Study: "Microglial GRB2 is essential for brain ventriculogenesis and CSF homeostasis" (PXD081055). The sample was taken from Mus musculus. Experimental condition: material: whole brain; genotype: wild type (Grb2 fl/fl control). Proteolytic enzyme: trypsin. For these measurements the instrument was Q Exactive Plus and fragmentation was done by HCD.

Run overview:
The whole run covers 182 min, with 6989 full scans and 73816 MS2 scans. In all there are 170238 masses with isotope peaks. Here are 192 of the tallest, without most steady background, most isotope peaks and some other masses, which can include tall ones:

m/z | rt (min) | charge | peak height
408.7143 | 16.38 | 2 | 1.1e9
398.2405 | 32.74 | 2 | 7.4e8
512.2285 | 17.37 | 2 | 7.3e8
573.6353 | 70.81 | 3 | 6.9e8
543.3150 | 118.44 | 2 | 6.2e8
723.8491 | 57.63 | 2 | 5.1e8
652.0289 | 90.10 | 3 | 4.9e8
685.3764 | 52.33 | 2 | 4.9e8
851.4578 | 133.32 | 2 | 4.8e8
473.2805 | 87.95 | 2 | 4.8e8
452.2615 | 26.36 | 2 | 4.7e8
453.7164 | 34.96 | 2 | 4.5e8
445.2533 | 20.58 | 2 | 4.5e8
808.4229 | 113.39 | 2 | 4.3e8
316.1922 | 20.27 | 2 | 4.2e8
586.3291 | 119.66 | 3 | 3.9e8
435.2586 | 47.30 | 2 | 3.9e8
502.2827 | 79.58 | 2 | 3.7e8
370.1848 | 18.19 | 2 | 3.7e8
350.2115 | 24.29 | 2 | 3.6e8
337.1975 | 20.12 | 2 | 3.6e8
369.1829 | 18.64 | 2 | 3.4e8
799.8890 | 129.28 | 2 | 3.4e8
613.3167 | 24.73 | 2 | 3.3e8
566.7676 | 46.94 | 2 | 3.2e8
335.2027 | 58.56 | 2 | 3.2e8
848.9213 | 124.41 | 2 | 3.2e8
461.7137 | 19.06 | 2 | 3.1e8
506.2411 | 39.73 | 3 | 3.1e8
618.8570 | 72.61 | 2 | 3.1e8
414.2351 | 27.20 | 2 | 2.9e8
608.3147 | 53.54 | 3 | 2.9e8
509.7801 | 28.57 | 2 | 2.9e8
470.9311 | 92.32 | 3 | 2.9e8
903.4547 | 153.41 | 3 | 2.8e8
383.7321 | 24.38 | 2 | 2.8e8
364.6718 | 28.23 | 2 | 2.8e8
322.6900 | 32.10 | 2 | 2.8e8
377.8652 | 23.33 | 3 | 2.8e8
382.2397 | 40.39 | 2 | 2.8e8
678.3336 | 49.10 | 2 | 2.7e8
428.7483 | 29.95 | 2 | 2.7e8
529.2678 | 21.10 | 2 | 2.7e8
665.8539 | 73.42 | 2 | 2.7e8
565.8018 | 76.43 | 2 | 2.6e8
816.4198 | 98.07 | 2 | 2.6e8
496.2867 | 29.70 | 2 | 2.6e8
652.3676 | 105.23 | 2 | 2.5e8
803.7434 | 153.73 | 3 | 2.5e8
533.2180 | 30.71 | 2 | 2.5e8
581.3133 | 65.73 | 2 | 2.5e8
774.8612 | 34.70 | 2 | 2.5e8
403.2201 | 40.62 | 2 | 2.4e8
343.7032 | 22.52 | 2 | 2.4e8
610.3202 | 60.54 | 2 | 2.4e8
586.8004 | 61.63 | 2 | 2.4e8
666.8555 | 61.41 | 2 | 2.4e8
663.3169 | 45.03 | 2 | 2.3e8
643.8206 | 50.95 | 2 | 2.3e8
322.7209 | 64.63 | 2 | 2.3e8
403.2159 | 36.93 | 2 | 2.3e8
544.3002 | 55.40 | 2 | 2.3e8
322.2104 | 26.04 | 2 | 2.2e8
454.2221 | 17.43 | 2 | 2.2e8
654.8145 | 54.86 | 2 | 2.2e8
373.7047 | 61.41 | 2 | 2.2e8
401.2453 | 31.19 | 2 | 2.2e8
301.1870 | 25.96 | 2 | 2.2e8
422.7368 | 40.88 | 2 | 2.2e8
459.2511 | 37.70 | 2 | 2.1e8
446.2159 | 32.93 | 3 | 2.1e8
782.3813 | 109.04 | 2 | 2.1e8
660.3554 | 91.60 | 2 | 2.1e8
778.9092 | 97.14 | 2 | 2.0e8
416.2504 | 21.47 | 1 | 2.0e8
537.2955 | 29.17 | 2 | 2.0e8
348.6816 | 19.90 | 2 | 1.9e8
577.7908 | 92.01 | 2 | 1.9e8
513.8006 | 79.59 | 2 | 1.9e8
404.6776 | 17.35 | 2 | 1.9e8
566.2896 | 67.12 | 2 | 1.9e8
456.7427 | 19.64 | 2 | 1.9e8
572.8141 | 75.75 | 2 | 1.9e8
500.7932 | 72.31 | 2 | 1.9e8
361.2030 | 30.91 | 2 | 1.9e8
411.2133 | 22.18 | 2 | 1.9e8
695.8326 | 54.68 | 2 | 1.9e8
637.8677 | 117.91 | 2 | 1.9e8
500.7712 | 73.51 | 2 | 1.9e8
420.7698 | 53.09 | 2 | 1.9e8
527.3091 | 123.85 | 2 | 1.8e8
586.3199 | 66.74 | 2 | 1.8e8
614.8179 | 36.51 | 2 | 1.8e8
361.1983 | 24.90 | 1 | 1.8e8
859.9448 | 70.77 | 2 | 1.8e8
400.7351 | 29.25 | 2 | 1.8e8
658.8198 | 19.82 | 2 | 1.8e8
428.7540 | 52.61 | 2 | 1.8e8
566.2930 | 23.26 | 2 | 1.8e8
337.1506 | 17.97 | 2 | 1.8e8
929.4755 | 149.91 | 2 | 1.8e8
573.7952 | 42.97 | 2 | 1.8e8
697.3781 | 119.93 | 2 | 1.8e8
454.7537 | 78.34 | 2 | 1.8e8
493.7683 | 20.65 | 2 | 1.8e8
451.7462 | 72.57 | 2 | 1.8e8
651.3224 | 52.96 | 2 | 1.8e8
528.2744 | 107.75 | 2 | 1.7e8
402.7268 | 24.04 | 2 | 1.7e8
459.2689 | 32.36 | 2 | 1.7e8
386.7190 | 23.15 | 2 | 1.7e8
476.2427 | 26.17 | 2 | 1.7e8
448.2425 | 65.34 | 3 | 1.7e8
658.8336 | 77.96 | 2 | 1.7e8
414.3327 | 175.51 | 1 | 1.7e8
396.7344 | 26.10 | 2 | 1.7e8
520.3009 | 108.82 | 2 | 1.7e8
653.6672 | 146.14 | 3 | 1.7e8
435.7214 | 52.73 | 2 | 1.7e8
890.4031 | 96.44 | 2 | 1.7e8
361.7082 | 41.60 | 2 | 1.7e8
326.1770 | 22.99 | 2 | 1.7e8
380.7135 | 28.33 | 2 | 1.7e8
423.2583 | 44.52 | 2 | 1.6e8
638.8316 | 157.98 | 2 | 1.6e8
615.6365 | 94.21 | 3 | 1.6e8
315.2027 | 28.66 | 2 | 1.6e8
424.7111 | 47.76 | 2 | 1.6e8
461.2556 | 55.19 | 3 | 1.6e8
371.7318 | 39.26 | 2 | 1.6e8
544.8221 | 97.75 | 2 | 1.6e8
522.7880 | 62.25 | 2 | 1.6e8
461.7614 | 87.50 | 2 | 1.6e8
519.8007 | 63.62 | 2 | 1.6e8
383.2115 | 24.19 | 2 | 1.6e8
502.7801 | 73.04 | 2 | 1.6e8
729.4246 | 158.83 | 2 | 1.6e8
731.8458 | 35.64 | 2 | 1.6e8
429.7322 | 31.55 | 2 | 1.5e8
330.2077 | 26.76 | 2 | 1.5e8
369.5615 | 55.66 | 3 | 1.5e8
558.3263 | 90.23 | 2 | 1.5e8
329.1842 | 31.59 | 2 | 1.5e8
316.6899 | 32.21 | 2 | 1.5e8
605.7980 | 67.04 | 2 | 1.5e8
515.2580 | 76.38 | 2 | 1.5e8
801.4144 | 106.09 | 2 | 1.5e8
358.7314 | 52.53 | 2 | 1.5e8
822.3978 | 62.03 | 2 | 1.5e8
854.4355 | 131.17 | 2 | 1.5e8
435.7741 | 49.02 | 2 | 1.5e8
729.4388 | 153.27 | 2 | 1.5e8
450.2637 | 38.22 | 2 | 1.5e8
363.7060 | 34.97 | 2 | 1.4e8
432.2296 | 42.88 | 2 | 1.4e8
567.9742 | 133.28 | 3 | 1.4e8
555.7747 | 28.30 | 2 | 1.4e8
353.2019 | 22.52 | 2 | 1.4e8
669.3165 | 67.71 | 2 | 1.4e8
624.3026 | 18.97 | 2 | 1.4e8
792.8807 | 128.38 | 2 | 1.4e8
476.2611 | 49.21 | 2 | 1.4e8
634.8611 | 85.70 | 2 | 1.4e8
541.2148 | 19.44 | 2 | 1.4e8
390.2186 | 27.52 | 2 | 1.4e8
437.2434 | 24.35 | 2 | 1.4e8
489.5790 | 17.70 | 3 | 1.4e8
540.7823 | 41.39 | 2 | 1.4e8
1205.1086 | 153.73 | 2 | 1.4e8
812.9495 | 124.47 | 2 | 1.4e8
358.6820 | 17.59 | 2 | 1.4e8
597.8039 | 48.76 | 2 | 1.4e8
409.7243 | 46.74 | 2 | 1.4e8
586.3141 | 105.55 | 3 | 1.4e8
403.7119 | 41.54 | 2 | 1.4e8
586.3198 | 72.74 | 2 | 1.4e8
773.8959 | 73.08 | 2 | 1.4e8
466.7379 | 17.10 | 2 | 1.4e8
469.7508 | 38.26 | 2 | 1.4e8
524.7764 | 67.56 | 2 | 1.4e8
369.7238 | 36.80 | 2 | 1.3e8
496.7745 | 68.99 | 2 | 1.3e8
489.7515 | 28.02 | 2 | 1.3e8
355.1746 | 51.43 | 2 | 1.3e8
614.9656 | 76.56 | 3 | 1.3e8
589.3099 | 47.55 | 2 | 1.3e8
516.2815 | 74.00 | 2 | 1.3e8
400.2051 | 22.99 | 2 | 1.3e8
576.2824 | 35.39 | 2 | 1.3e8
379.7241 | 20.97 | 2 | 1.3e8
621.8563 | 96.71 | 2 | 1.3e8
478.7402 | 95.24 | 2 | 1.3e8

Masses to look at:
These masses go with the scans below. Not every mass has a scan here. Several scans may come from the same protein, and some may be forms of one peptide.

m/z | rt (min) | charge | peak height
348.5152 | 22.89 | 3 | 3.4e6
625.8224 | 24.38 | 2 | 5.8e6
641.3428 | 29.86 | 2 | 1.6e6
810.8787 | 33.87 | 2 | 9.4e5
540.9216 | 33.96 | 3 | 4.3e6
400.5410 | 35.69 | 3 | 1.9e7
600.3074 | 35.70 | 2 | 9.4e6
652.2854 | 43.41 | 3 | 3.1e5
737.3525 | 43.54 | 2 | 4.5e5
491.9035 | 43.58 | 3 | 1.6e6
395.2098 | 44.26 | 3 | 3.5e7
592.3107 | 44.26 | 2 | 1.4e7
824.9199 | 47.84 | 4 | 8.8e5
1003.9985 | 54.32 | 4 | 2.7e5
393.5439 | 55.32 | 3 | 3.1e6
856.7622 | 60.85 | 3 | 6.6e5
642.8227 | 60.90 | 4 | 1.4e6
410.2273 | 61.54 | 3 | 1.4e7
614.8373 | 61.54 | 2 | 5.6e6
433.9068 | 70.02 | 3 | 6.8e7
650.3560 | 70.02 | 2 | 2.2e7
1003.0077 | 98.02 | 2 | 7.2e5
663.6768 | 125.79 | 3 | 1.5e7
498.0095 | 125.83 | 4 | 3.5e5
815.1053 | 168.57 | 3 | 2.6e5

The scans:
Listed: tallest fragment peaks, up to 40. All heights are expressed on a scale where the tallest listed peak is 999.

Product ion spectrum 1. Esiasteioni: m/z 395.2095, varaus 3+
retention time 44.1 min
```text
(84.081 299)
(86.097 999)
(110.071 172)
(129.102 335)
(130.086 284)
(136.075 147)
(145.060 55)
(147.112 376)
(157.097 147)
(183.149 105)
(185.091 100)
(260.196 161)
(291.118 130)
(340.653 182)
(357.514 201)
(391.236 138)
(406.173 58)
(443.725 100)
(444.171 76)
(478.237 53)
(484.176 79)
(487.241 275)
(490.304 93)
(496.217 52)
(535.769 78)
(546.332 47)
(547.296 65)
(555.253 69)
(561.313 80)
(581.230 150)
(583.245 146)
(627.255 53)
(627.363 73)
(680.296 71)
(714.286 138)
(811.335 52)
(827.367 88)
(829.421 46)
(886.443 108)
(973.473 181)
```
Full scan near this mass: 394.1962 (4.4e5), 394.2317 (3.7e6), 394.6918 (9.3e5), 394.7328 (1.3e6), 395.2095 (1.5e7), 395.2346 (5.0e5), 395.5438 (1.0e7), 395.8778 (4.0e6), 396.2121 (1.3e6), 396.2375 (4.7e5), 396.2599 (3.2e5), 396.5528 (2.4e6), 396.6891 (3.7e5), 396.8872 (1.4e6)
Fragment ions:
- y1, 147.112
- y2, 260.196
- y3, 391.236
- y4, 490.304
- y5, 627.363
- y7, 829.421
- y8, 886.443
- y8²⁺, 443.725
- y9, 973.473
- y9²⁺, 487.241
- y10²⁺, 535.769
- y10³⁺, 357.514
- y1-H2O, 129.102
- y1-NH3, 130.086
- y9-H2O²⁺, 478.237
- a2, 183.149
- internal SG, 145.060
- internal PS-CO, 157.097
- internal PS, 185.091
- internal PSGSD, 444.171
- internal PSGSDH, 581.230
- Imm-K-NH3, 84.081
- Imm-L/I, 86.097
- Imm-H, 110.071
Putative peptide: LPSGSDHVMLK 99%
From: Neural cell adhesion molecule 1 (Ncam1, P13595)

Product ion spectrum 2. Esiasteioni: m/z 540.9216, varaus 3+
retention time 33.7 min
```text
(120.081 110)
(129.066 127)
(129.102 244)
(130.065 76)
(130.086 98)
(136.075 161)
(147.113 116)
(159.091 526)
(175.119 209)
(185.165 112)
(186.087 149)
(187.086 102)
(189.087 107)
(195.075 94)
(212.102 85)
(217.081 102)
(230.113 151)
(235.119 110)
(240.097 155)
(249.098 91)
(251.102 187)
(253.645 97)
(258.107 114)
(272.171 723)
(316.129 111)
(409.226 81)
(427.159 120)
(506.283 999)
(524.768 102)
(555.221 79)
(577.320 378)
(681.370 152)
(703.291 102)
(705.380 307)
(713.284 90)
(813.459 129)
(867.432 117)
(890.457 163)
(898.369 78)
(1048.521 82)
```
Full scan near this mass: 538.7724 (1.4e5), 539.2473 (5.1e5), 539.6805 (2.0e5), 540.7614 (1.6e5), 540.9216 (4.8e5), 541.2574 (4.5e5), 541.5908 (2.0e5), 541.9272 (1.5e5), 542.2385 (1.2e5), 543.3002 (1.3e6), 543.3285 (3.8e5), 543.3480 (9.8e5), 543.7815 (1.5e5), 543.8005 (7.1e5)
Fragment ions:
- y1, 175.119
- y2, 272.171
- y3, 409.226
- y4, 506.283
- y4²⁺, 253.645
- y5, 577.320
- y6, 705.380
- y8, 890.457
- y10, 1048.521
- y10²⁺, 524.768
- b2, 258.107
- b2-H2O, 240.097
- b3-NH3, 427.159
- b4-H2O, 555.221
- b6-H2O, 713.284
- b8-H2O, 898.369
- a2, 230.113
- internal AG, 129.066
- internal GQ, 186.087
- internal ES-CO, 189.087
- internal ES, 217.081
- internal PH, 235.119
- internal EW, 316.129
- Imm-W, 159.091
Putative peptide: QEWESAGQQAPHPR 99%
From: Drebrin-like protein (Dbnl, Q62418)

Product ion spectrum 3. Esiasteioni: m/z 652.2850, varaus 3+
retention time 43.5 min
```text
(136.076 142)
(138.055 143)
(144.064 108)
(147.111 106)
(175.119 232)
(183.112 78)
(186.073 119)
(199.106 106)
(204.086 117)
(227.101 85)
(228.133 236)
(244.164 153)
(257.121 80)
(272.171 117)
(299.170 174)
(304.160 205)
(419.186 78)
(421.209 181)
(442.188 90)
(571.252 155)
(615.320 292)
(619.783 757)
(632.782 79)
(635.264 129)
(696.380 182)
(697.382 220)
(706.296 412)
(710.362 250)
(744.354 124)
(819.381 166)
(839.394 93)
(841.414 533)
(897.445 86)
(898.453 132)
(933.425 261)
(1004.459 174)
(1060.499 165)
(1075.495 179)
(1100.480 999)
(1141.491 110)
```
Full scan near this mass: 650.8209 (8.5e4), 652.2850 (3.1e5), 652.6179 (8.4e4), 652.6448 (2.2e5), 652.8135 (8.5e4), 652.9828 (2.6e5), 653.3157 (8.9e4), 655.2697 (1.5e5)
Fragment ions:
- y1, 175.119
- y10²⁺, 571.252
- y11²⁺, 619.783
- b11, 1141.491
- y14-H2O²⁺, 744.354
Putative peptide: DSSC(cam)VPAPPTEDHC(cam)GVAR 60%
From: Consortin (Cnst, Q8CBC4), if the peptide is right

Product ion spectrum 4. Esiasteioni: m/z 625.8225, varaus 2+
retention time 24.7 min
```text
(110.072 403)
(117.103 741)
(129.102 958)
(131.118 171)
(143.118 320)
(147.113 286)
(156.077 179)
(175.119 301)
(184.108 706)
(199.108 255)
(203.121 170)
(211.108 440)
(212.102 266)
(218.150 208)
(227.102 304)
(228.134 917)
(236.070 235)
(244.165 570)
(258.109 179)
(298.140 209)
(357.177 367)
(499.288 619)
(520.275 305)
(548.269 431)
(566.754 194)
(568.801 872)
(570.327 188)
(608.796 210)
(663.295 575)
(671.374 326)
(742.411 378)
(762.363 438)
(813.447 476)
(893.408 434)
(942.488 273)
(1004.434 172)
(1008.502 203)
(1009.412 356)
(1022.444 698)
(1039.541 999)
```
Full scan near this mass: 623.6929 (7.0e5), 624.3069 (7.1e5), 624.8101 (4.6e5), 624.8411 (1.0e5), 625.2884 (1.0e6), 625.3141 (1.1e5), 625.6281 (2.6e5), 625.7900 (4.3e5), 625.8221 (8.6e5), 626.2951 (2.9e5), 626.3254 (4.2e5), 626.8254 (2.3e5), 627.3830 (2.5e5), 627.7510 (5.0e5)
Fragment ions:
- y1, 147.113
- y2, 244.165
- y5, 499.288
- y6, 570.327
- y7, 671.374
- y8, 742.411
- y9, 813.447
- y10, 942.488
- y11, 1039.541
- y11²⁺, 520.275
- y12²⁺, 568.801
- b2, 212.102
- y1-H2O, 129.102
- a2, 184.108
- internal PEA, 298.140
Putative peptide: NPPEAATAPASPK 99%
From: Neural cell adhesion molecule 1 (Ncam1, P13595)
Probably mixed in: VQEMVDSNEAK [z=2] - y2 218.150, b2 228.134, b3 357.177, y5 548.269, y6 663.295, y7 762.363, y8 893.408, y9 1022.444

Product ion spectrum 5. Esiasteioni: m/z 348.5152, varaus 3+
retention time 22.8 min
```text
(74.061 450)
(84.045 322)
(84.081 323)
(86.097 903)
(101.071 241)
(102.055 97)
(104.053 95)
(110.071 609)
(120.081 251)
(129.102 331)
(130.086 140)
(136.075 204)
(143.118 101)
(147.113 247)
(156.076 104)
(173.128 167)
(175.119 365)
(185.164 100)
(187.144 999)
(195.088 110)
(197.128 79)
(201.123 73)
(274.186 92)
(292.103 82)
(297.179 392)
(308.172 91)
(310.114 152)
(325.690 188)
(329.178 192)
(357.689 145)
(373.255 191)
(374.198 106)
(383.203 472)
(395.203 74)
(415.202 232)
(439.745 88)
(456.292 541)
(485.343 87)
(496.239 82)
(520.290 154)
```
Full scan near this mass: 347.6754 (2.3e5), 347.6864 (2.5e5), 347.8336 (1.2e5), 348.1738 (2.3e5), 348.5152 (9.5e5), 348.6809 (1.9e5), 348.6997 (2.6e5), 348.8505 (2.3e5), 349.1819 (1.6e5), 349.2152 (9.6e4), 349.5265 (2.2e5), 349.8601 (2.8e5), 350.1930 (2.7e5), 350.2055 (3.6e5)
Fragment ions:
- y1, 175.119
- y2, 274.186
- y3, 373.255
- y4, 520.290
- y5²⁺, 329.178
- y6²⁺, 357.689
- y7²⁺, 415.202
- y4-CH4SO, 456.292
- y5-CH4SO²⁺, 297.179
- y6-CH4SO²⁺, 325.690
- y7-CH4SO²⁺, 383.203
- b2-H2O, 197.128
- a1, 74.061
- a2, 187.144
- internal GH, 195.088
- internal DGH, 310.114
- Imm-L/I, 86.097
- Imm-M, 104.053
- Imm-H, 110.071
Putative peptide: TLDGHM(ox)VVR 99%
From: Neural cell adhesion molecule 1 (Ncam1, P13595)

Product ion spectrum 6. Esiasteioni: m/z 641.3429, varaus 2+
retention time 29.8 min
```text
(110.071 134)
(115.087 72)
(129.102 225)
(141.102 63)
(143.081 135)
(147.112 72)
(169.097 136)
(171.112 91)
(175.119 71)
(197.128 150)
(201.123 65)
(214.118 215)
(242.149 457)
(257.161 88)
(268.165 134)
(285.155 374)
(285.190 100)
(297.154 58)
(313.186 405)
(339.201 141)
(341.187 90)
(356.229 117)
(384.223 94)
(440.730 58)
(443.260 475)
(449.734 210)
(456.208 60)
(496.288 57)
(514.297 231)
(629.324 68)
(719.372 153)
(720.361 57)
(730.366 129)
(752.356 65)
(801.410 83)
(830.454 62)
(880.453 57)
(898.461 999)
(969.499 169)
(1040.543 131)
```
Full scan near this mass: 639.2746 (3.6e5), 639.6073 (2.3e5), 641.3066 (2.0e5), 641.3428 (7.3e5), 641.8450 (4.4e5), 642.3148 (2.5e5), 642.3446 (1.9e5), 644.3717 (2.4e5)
Fragment ions:
- y1, 147.112
- y4, 443.260
- y5, 514.297
- y6, 629.324
- y7, 730.366
- y8, 801.410
- y9, 898.461
- y9²⁺, 449.734
- y10, 969.499
- y11, 1040.543
- b2, 143.081
- b3, 242.149
- b4, 313.186
- b5, 384.223
- y1-H2O, 129.102
- y2-NH3, 201.123
- y9-H2O, 880.453
- y9-H2O²⁺, 440.730
- a2, 115.087
- a4, 285.190
- a5, 356.229
- internal AP-CO, 141.102
- internal AP, 169.097
- internal AV, 171.112
- internal APQ, 297.154
- internal VAAP, 339.201
- internal PATDA, 456.208
Putative peptide: AAVAAPATDAPQAK 99%
From: Neural cell adhesion molecule 1 (Ncam1, P13595)

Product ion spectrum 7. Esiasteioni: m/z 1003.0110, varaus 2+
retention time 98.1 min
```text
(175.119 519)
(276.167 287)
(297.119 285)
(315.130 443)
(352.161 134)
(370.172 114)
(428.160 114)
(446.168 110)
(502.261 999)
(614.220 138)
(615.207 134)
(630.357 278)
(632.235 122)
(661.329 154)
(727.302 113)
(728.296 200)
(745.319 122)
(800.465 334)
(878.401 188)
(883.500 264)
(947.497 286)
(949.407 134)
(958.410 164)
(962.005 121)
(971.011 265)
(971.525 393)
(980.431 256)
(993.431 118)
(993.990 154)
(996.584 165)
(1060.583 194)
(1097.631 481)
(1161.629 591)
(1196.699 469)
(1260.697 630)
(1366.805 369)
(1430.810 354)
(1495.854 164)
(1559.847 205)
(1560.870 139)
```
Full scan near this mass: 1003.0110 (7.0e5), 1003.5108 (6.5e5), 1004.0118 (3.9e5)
Fragment ions:
- y1, 175.119
- y2, 276.167
- y4, 502.261
- y5, 630.357
- y7, 800.465
- y8, 947.497
- y9, 1060.583
- y10, 1161.629
- y11, 1260.697
- y13, 1430.810
- y14, 1559.847
- b3, 315.130
- b4, 446.168
- b6, 632.235
- b7, 745.319
- y8-CH4SO, 883.500
- y9-CH4SO, 996.584
- y10-CH4SO, 1097.631
- y11-CH4SO, 1196.699
- y13-CH4SO, 1366.805
- y14-CH4SO, 1495.854
- b3-H2O, 297.119
- b4-H2O, 428.160
- b6-H2O, 614.220
- b6-NH3, 615.207
- b7-H2O, 727.302
- b7-NH3, 728.296
- prec-CH4SO²⁺, 971.011
Putative peptide: EANMEGIVTIM(ox)GLKPETR 99%
From: Neural cell adhesion molecule 1 (Ncam1, P13595)

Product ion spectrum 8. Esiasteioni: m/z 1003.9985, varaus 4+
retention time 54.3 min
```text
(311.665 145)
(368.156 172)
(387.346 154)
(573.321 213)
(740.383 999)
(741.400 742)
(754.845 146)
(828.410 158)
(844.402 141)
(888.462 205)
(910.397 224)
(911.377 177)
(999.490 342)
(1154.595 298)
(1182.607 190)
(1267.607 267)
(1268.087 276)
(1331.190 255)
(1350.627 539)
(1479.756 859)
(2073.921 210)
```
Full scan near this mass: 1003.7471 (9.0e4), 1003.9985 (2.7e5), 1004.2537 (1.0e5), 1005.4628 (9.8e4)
Fragment ions:
- y5, 573.321
- y7, 741.400
- y14, 1479.756
- y14²⁺, 740.383
- y25²⁺, 1331.190
- b3, 368.156
- b8, 910.397
- b12, 1350.627
- b15-NH3²⁺, 844.402
Putative peptide: HTEPNETTPLTEPEKGPVETKSEPPESEAKPAPTEVK picked at isotope +2 60%
From: a variant or close relative of Neural cell adhesion molecule 1 (Ncam1, P13595), if the peptide is right

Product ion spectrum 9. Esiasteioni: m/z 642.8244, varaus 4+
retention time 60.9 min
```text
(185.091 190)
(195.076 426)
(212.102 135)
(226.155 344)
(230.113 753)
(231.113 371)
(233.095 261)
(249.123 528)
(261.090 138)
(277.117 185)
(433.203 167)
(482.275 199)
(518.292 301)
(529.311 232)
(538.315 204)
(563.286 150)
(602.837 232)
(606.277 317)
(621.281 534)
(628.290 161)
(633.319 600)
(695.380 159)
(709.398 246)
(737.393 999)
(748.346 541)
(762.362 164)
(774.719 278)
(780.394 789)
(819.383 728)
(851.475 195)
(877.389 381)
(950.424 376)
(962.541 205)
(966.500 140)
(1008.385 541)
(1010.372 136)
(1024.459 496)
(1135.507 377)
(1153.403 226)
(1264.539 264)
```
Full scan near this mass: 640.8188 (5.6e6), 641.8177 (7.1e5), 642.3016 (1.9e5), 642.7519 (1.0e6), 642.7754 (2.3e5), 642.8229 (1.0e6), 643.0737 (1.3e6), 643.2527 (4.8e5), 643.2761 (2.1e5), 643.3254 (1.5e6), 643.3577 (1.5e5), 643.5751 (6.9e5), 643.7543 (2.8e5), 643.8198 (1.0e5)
Fragment ions:
- y5, 518.292
- y6, 633.319
- y7, 762.362
- y8, 819.383
- y9, 950.424
- y11, 1135.507
- y12, 1264.539
- y22³⁺, 780.394
- b2, 230.113
- b9, 966.500
- b2-H2O, 212.102
- b14-NH3²⁺, 737.393
- internal PS, 185.091
- internal PK, 226.155
Putative peptide: TQPVREPSAPKLEGQMGEDGNSIK 90%
From: Neural cell adhesion molecule 1 (Ncam1, P13595)

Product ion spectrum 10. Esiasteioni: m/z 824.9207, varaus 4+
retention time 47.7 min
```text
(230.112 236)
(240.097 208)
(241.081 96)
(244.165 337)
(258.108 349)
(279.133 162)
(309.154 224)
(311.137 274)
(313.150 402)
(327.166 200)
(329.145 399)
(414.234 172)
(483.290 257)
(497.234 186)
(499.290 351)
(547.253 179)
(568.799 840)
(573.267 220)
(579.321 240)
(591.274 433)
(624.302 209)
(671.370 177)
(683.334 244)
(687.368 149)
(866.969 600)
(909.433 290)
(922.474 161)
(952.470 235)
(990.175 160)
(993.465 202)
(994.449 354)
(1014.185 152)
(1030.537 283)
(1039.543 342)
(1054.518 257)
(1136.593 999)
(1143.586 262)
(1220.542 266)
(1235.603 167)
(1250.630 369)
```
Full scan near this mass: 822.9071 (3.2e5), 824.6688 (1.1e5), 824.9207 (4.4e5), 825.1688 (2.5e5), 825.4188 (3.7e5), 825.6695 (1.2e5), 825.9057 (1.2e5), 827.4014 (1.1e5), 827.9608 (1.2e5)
Fragment ions:
- y2, 244.165
- y5, 499.290
- y7, 671.370
- y11, 1039.543
- y12, 1136.593
- y12²⁺, 568.799
- y13, 1250.630
- y18²⁺, 866.969
- b2, 258.108
- b3, 329.145
- y19-NH3²⁺, 922.474
- b2-H2O, 240.097
- b2-NH3, 241.081
- b3-H2O, 311.137
- b10-H2O, 993.465
- b10-NH3, 994.449
- b10-H2O²⁺, 497.234
- b12-NH3, 1220.542
- a2, 230.112
- internal NPP, 309.154
- internal PTQ, 327.166
- internal PSTK, 414.234
- internal PGTVK, 483.290
Putative peptide: QEAPSTKGPDPEPTQPGTVKNPPEAATAPASPK picked at isotope +1 75%; or QEAPSTKGPDPEPTQ(deam)PGTVKNPPEAATAPASPK 15%
Deamidation and a 13C precursor both add about 1 Da.
From: Neural cell adhesion molecule 1 (Ncam1, P13595)

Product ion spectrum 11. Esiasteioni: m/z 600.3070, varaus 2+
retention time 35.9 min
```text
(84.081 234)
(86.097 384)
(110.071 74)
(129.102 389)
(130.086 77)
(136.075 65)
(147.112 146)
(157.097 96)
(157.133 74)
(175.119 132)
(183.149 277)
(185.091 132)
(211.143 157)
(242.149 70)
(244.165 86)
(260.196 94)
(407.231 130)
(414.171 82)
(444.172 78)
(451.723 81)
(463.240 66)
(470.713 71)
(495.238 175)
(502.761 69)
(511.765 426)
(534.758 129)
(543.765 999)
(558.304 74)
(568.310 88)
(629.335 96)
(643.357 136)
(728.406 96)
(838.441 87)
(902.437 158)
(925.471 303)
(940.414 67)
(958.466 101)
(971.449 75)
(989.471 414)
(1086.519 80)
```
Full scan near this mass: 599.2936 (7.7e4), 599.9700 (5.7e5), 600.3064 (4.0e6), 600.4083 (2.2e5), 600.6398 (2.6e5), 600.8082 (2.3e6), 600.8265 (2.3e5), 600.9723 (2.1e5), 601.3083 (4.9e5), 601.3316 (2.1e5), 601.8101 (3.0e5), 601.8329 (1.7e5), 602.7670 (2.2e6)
Relative to scan 1, this peptide measures about 15.99 Da heavier. Shared peaks include scan 1's y1 and y2. Moved by the same mass, divided by the ion's charge: scan 1's y3 to 407.231, y5 to 643.357, y8 to 902.437, y8²⁺ to 451.723, y9 to 989.471.
Fragment ions:
- y1, 147.112
- y2, 260.196
- y3, 407.231
- y5, 643.357
- y8, 902.437
- y8²⁺, 451.723
- y9, 989.471
- y9²⁺, 495.238
- y10, 1086.519
- y10²⁺, 543.765
- b2, 211.143
- b9, 940.414
- b9²⁺, 470.713
- y1-H2O, 129.102
- y1-NH3, 130.086
- y8-CH4SO, 838.441
- y9-CH4SO, 925.471
- y9-H2O, 971.449
- y9-CH4SO²⁺, 463.240
- y10-CH4SO²⁺, 511.765
- y10-H2O²⁺, 534.758
- a2, 183.149
- prec-CH4SO²⁺, 568.310
- internal PS-CO, 157.097
- internal PS, 185.091
- internal PSGSD, 444.172
- Imm-K-NH3, 84.081
- Imm-L/I, 86.097
- Imm-H, 110.071
Putative peptide: LPSGSDHVM(ox)LK 99%
From: Neural cell adhesion molecule 1 (Ncam1, P13595)

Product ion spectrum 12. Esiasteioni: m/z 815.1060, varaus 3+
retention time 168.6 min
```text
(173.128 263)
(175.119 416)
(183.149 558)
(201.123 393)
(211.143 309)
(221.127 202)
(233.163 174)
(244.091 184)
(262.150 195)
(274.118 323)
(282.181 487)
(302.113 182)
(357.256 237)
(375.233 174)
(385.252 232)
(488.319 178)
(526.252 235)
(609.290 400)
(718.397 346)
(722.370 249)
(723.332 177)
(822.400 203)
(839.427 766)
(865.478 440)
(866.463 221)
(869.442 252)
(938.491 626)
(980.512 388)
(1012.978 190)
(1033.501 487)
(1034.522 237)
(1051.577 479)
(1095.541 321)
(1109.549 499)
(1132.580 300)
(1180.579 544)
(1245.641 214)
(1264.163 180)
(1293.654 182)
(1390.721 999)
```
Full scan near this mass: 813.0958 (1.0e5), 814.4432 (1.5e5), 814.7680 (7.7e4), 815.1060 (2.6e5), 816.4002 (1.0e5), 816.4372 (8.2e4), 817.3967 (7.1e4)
Fragment ions: no assignments
Putative peptide: not identified

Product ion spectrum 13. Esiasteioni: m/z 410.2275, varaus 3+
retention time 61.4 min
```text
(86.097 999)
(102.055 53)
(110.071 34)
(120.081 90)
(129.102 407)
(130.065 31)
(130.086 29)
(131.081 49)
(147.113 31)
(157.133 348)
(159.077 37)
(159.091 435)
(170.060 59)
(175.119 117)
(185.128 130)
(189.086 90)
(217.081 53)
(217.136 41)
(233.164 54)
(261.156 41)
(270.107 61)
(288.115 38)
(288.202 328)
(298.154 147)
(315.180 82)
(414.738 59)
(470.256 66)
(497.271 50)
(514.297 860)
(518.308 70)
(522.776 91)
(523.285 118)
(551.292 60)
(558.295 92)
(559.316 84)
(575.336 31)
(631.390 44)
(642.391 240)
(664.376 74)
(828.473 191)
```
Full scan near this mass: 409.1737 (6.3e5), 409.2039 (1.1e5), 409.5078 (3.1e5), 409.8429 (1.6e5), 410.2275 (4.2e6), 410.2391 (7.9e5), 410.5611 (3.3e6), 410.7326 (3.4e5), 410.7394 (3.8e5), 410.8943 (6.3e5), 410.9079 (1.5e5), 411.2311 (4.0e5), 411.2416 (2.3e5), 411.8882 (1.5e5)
Fragment ions:
- y1, 175.119
- y2, 288.202
- y4, 514.297
- y5, 642.391
- y6, 828.473
- y6²⁺, 414.738
- y8²⁺, 522.776
- y9²⁺, 558.295
- b2, 185.128
- y4-NH3, 497.271
- y7-H2O²⁺, 470.256
- a2, 157.133
- internal AS-CO, 131.081
- internal AS, 159.077
- internal SE-CO, 189.086
- internal SE, 217.081
- internal WK, 315.180
- Imm-L/I, 86.097
- Imm-E, 102.055
- Imm-W, 159.091
Putative peptide: LASEWKPEIR 99%
From: Neural cell adhesion molecule 1 (Ncam1, P13595)

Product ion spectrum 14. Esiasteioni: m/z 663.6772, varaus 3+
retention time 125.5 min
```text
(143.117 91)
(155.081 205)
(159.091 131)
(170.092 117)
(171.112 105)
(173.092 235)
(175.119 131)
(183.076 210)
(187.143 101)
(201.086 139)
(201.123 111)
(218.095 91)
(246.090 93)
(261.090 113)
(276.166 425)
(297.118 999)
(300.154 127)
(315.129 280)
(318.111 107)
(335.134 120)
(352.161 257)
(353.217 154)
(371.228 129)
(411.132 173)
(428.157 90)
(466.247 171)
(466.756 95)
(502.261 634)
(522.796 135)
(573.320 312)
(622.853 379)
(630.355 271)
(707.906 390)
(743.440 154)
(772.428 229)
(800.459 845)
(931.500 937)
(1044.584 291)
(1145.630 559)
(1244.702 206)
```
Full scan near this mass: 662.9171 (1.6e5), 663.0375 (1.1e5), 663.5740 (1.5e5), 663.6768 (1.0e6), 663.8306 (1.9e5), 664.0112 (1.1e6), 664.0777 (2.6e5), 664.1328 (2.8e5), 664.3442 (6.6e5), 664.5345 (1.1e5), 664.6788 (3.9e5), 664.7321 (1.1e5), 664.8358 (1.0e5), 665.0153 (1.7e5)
Compared with scan 7, the neutral mass is about 16.00 Da lighter. Recurring here: that scan's b3, y1, y2, y4, y5 and y7. Moved by the same mass: that scan's y8 to 931.500, y9 to 1044.584, y10 to 1145.630, y11 to 1244.702.
Fragment ions:
- y1, 175.119
- y2, 276.166
- y4, 502.261
- y5, 630.355
- y6, 743.440
- y7, 800.459
- y8, 931.500
- y9, 1044.584
- y9²⁺, 522.796
- y10, 1145.630
- y10²⁺, 573.320
- y11, 1244.702
- y11²⁺, 622.853
- y13²⁺, 707.906
- y14²⁺, 772.428
- b2, 201.086
- b3, 315.129
- b2-H2O, 183.076
- b3-H2O, 297.118
- b4-H2O, 428.157
- a2, 173.092
- internal GI-CO, 143.117
- internal GI, 171.112
- internal VT, 201.123
- internal NM-CO, 218.095
- internal NM, 246.090
- internal ME, 261.090
- internal EGI, 300.154
- internal MEG, 318.111
- internal GIVT, 371.228
Putative peptide: EANMEGIVTIMGLKPETR 99%
From: Neural cell adhesion molecule 1 (Ncam1, P13595)

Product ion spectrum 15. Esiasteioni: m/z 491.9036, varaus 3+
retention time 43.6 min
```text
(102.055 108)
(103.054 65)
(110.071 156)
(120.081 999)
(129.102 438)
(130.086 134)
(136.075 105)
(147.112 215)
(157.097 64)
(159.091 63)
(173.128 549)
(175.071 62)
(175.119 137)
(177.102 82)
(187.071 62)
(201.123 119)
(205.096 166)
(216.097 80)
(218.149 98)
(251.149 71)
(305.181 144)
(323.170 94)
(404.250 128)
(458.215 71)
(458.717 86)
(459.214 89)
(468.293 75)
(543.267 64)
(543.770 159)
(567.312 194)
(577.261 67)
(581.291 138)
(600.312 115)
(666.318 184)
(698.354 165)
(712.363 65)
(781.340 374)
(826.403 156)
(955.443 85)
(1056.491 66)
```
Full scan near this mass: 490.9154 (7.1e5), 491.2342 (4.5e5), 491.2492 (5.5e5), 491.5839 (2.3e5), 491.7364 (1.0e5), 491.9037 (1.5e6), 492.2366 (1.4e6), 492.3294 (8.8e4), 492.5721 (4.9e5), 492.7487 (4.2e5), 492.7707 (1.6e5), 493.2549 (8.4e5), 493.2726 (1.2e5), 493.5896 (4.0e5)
Fragment ions:
- y1, 147.112
- y2, 218.149
- y4, 468.293
- y6, 712.363
- y7, 826.403
- y8, 955.443
- y9, 1056.491
- b2, 205.096
- y1-H2O, 129.102
- y1-NH3, 130.086
- y2-NH3, 201.123
- y10-NH3²⁺, 577.261
- a2, 177.102
- Imm-E, 102.055
- Imm-H, 110.071
- Imm-F, 120.081
Putative peptide: FGVNTENEDHLAK 99%
From: Phosphodiesterase (Pde4b, B1AWC9)

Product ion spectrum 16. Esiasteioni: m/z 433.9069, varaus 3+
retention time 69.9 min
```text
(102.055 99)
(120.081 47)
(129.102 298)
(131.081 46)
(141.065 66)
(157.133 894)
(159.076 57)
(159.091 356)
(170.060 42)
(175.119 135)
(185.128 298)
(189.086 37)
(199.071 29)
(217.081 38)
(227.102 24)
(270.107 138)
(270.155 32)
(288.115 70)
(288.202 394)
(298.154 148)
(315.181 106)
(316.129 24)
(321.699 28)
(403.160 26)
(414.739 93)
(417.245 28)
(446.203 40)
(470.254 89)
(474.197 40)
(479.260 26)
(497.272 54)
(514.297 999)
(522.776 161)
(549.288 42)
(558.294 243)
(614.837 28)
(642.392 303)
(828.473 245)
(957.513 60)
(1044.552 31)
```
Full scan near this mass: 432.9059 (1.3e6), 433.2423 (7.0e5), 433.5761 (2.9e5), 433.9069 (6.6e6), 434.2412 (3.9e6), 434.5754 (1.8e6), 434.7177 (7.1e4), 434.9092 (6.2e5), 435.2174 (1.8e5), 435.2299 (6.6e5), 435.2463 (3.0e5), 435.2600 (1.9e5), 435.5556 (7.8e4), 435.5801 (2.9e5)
Relative to scan 13, this peptide measures about 71.04 Da heavier. Shared peaks include scan 13's y1, y2, y4, y5, y6, y6²⁺, y8²⁺ and y9²⁺.
Fragment ions:
- y1, 175.119
- y2, 288.202
- y3, 417.245
- y4, 514.297
- y5, 642.392
- y5²⁺, 321.699
- y6, 828.473
- y6²⁺, 414.739
- y7, 957.513
- y7²⁺, 479.260
- y8, 1044.552
- y8²⁺, 522.776
- y9²⁺, 558.294
- y10²⁺, 614.837
- b2, 185.128
- y4-NH3, 497.272
- y7-H2O²⁺, 470.254
- y9-H2O²⁺, 549.288
- a2, 157.133
- internal AS-CO, 131.081
- internal AS-H2O, 141.065
- internal AS, 159.076
- internal SE-CO, 189.086
- internal SE-H2O, 199.071
- internal SE, 217.081
- internal PE, 227.102
- internal WK, 315.181
- internal EW, 316.129
- internal SEW, 403.160
- internal ASEW, 474.197
- Imm-E, 102.055
- Imm-W, 159.091
Putative peptide: ALASEWKPEIR 99%
From: Neural cell adhesion molecule 1 (Ncam1, P13595)

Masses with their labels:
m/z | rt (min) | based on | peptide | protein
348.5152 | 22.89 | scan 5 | TLDGHM(ox)VVR | Ncam1
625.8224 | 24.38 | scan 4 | NPPEAATAPASPK | Ncam1
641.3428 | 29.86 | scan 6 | AAVAAPATDAPQAK | Ncam1
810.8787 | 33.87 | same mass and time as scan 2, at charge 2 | QEWESAGQQAPHPR | Dbnl
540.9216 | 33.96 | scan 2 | QEWESAGQQAPHPR | Dbnl
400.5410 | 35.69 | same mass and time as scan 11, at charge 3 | LPSGSDHVM(ox)LK | Ncam1
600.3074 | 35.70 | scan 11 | LPSGSDHVM(ox)LK | Ncam1
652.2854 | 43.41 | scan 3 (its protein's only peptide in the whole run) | DSSC(cam)VPAPPTEDHC(cam)GVAR (uncertain) | Cnst, if the peptide is right (rests on one peptide)
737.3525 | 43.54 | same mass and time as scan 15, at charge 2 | FGVNTENEDHLAK | Pde4b
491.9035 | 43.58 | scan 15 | FGVNTENEDHLAK | Pde4b
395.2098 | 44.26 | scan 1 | LPSGSDHVMLK | Ncam1
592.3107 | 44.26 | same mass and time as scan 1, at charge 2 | LPSGSDHVMLK | Ncam1
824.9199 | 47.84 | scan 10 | QEAPSTKGPDPEPTQPGTVKNPPEAATAPASPK picked at isotope +1 (uncertain) | Ncam1
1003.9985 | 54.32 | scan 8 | HTEPNETTPLTEPEKGPVETKSEPPESEAKPAPTEVK picked at isotope +2 (uncertain) | a variant or close relative of Ncam1, if the peptide is right
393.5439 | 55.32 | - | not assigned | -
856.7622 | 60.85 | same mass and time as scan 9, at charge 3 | TQPVREPSAPKLEGQMGEDGNSIK | Ncam1
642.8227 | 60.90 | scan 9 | TQPVREPSAPKLEGQMGEDGNSIK | Ncam1
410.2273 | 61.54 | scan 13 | LASEWKPEIR | Ncam1
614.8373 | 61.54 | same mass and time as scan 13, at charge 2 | LASEWKPEIR | Ncam1
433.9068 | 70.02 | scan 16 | ALASEWKPEIR | Ncam1
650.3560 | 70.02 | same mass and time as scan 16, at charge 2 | ALASEWKPEIR | Ncam1
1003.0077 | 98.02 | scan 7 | EANMEGIVTIM(ox)GLKPETR | Ncam1
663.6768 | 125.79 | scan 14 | EANMEGIVTIMGLKPETR | Ncam1
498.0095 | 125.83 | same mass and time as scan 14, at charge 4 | EANMEGIVTIMGLKPETR | Ncam1
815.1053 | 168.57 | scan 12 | not assigned | -

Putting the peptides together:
- Scans 1, 4, 5, 6, 7, 9, 10, 11, 13, 14 and 16: 9 peptides of Neural cell adhesion molecule 1 (Ncam1, P13595). These scans cover residues 355-363, 555-572, 596-619, 641-662 and 961-1007 of its 1115 residues. Scan 8 may belong here too.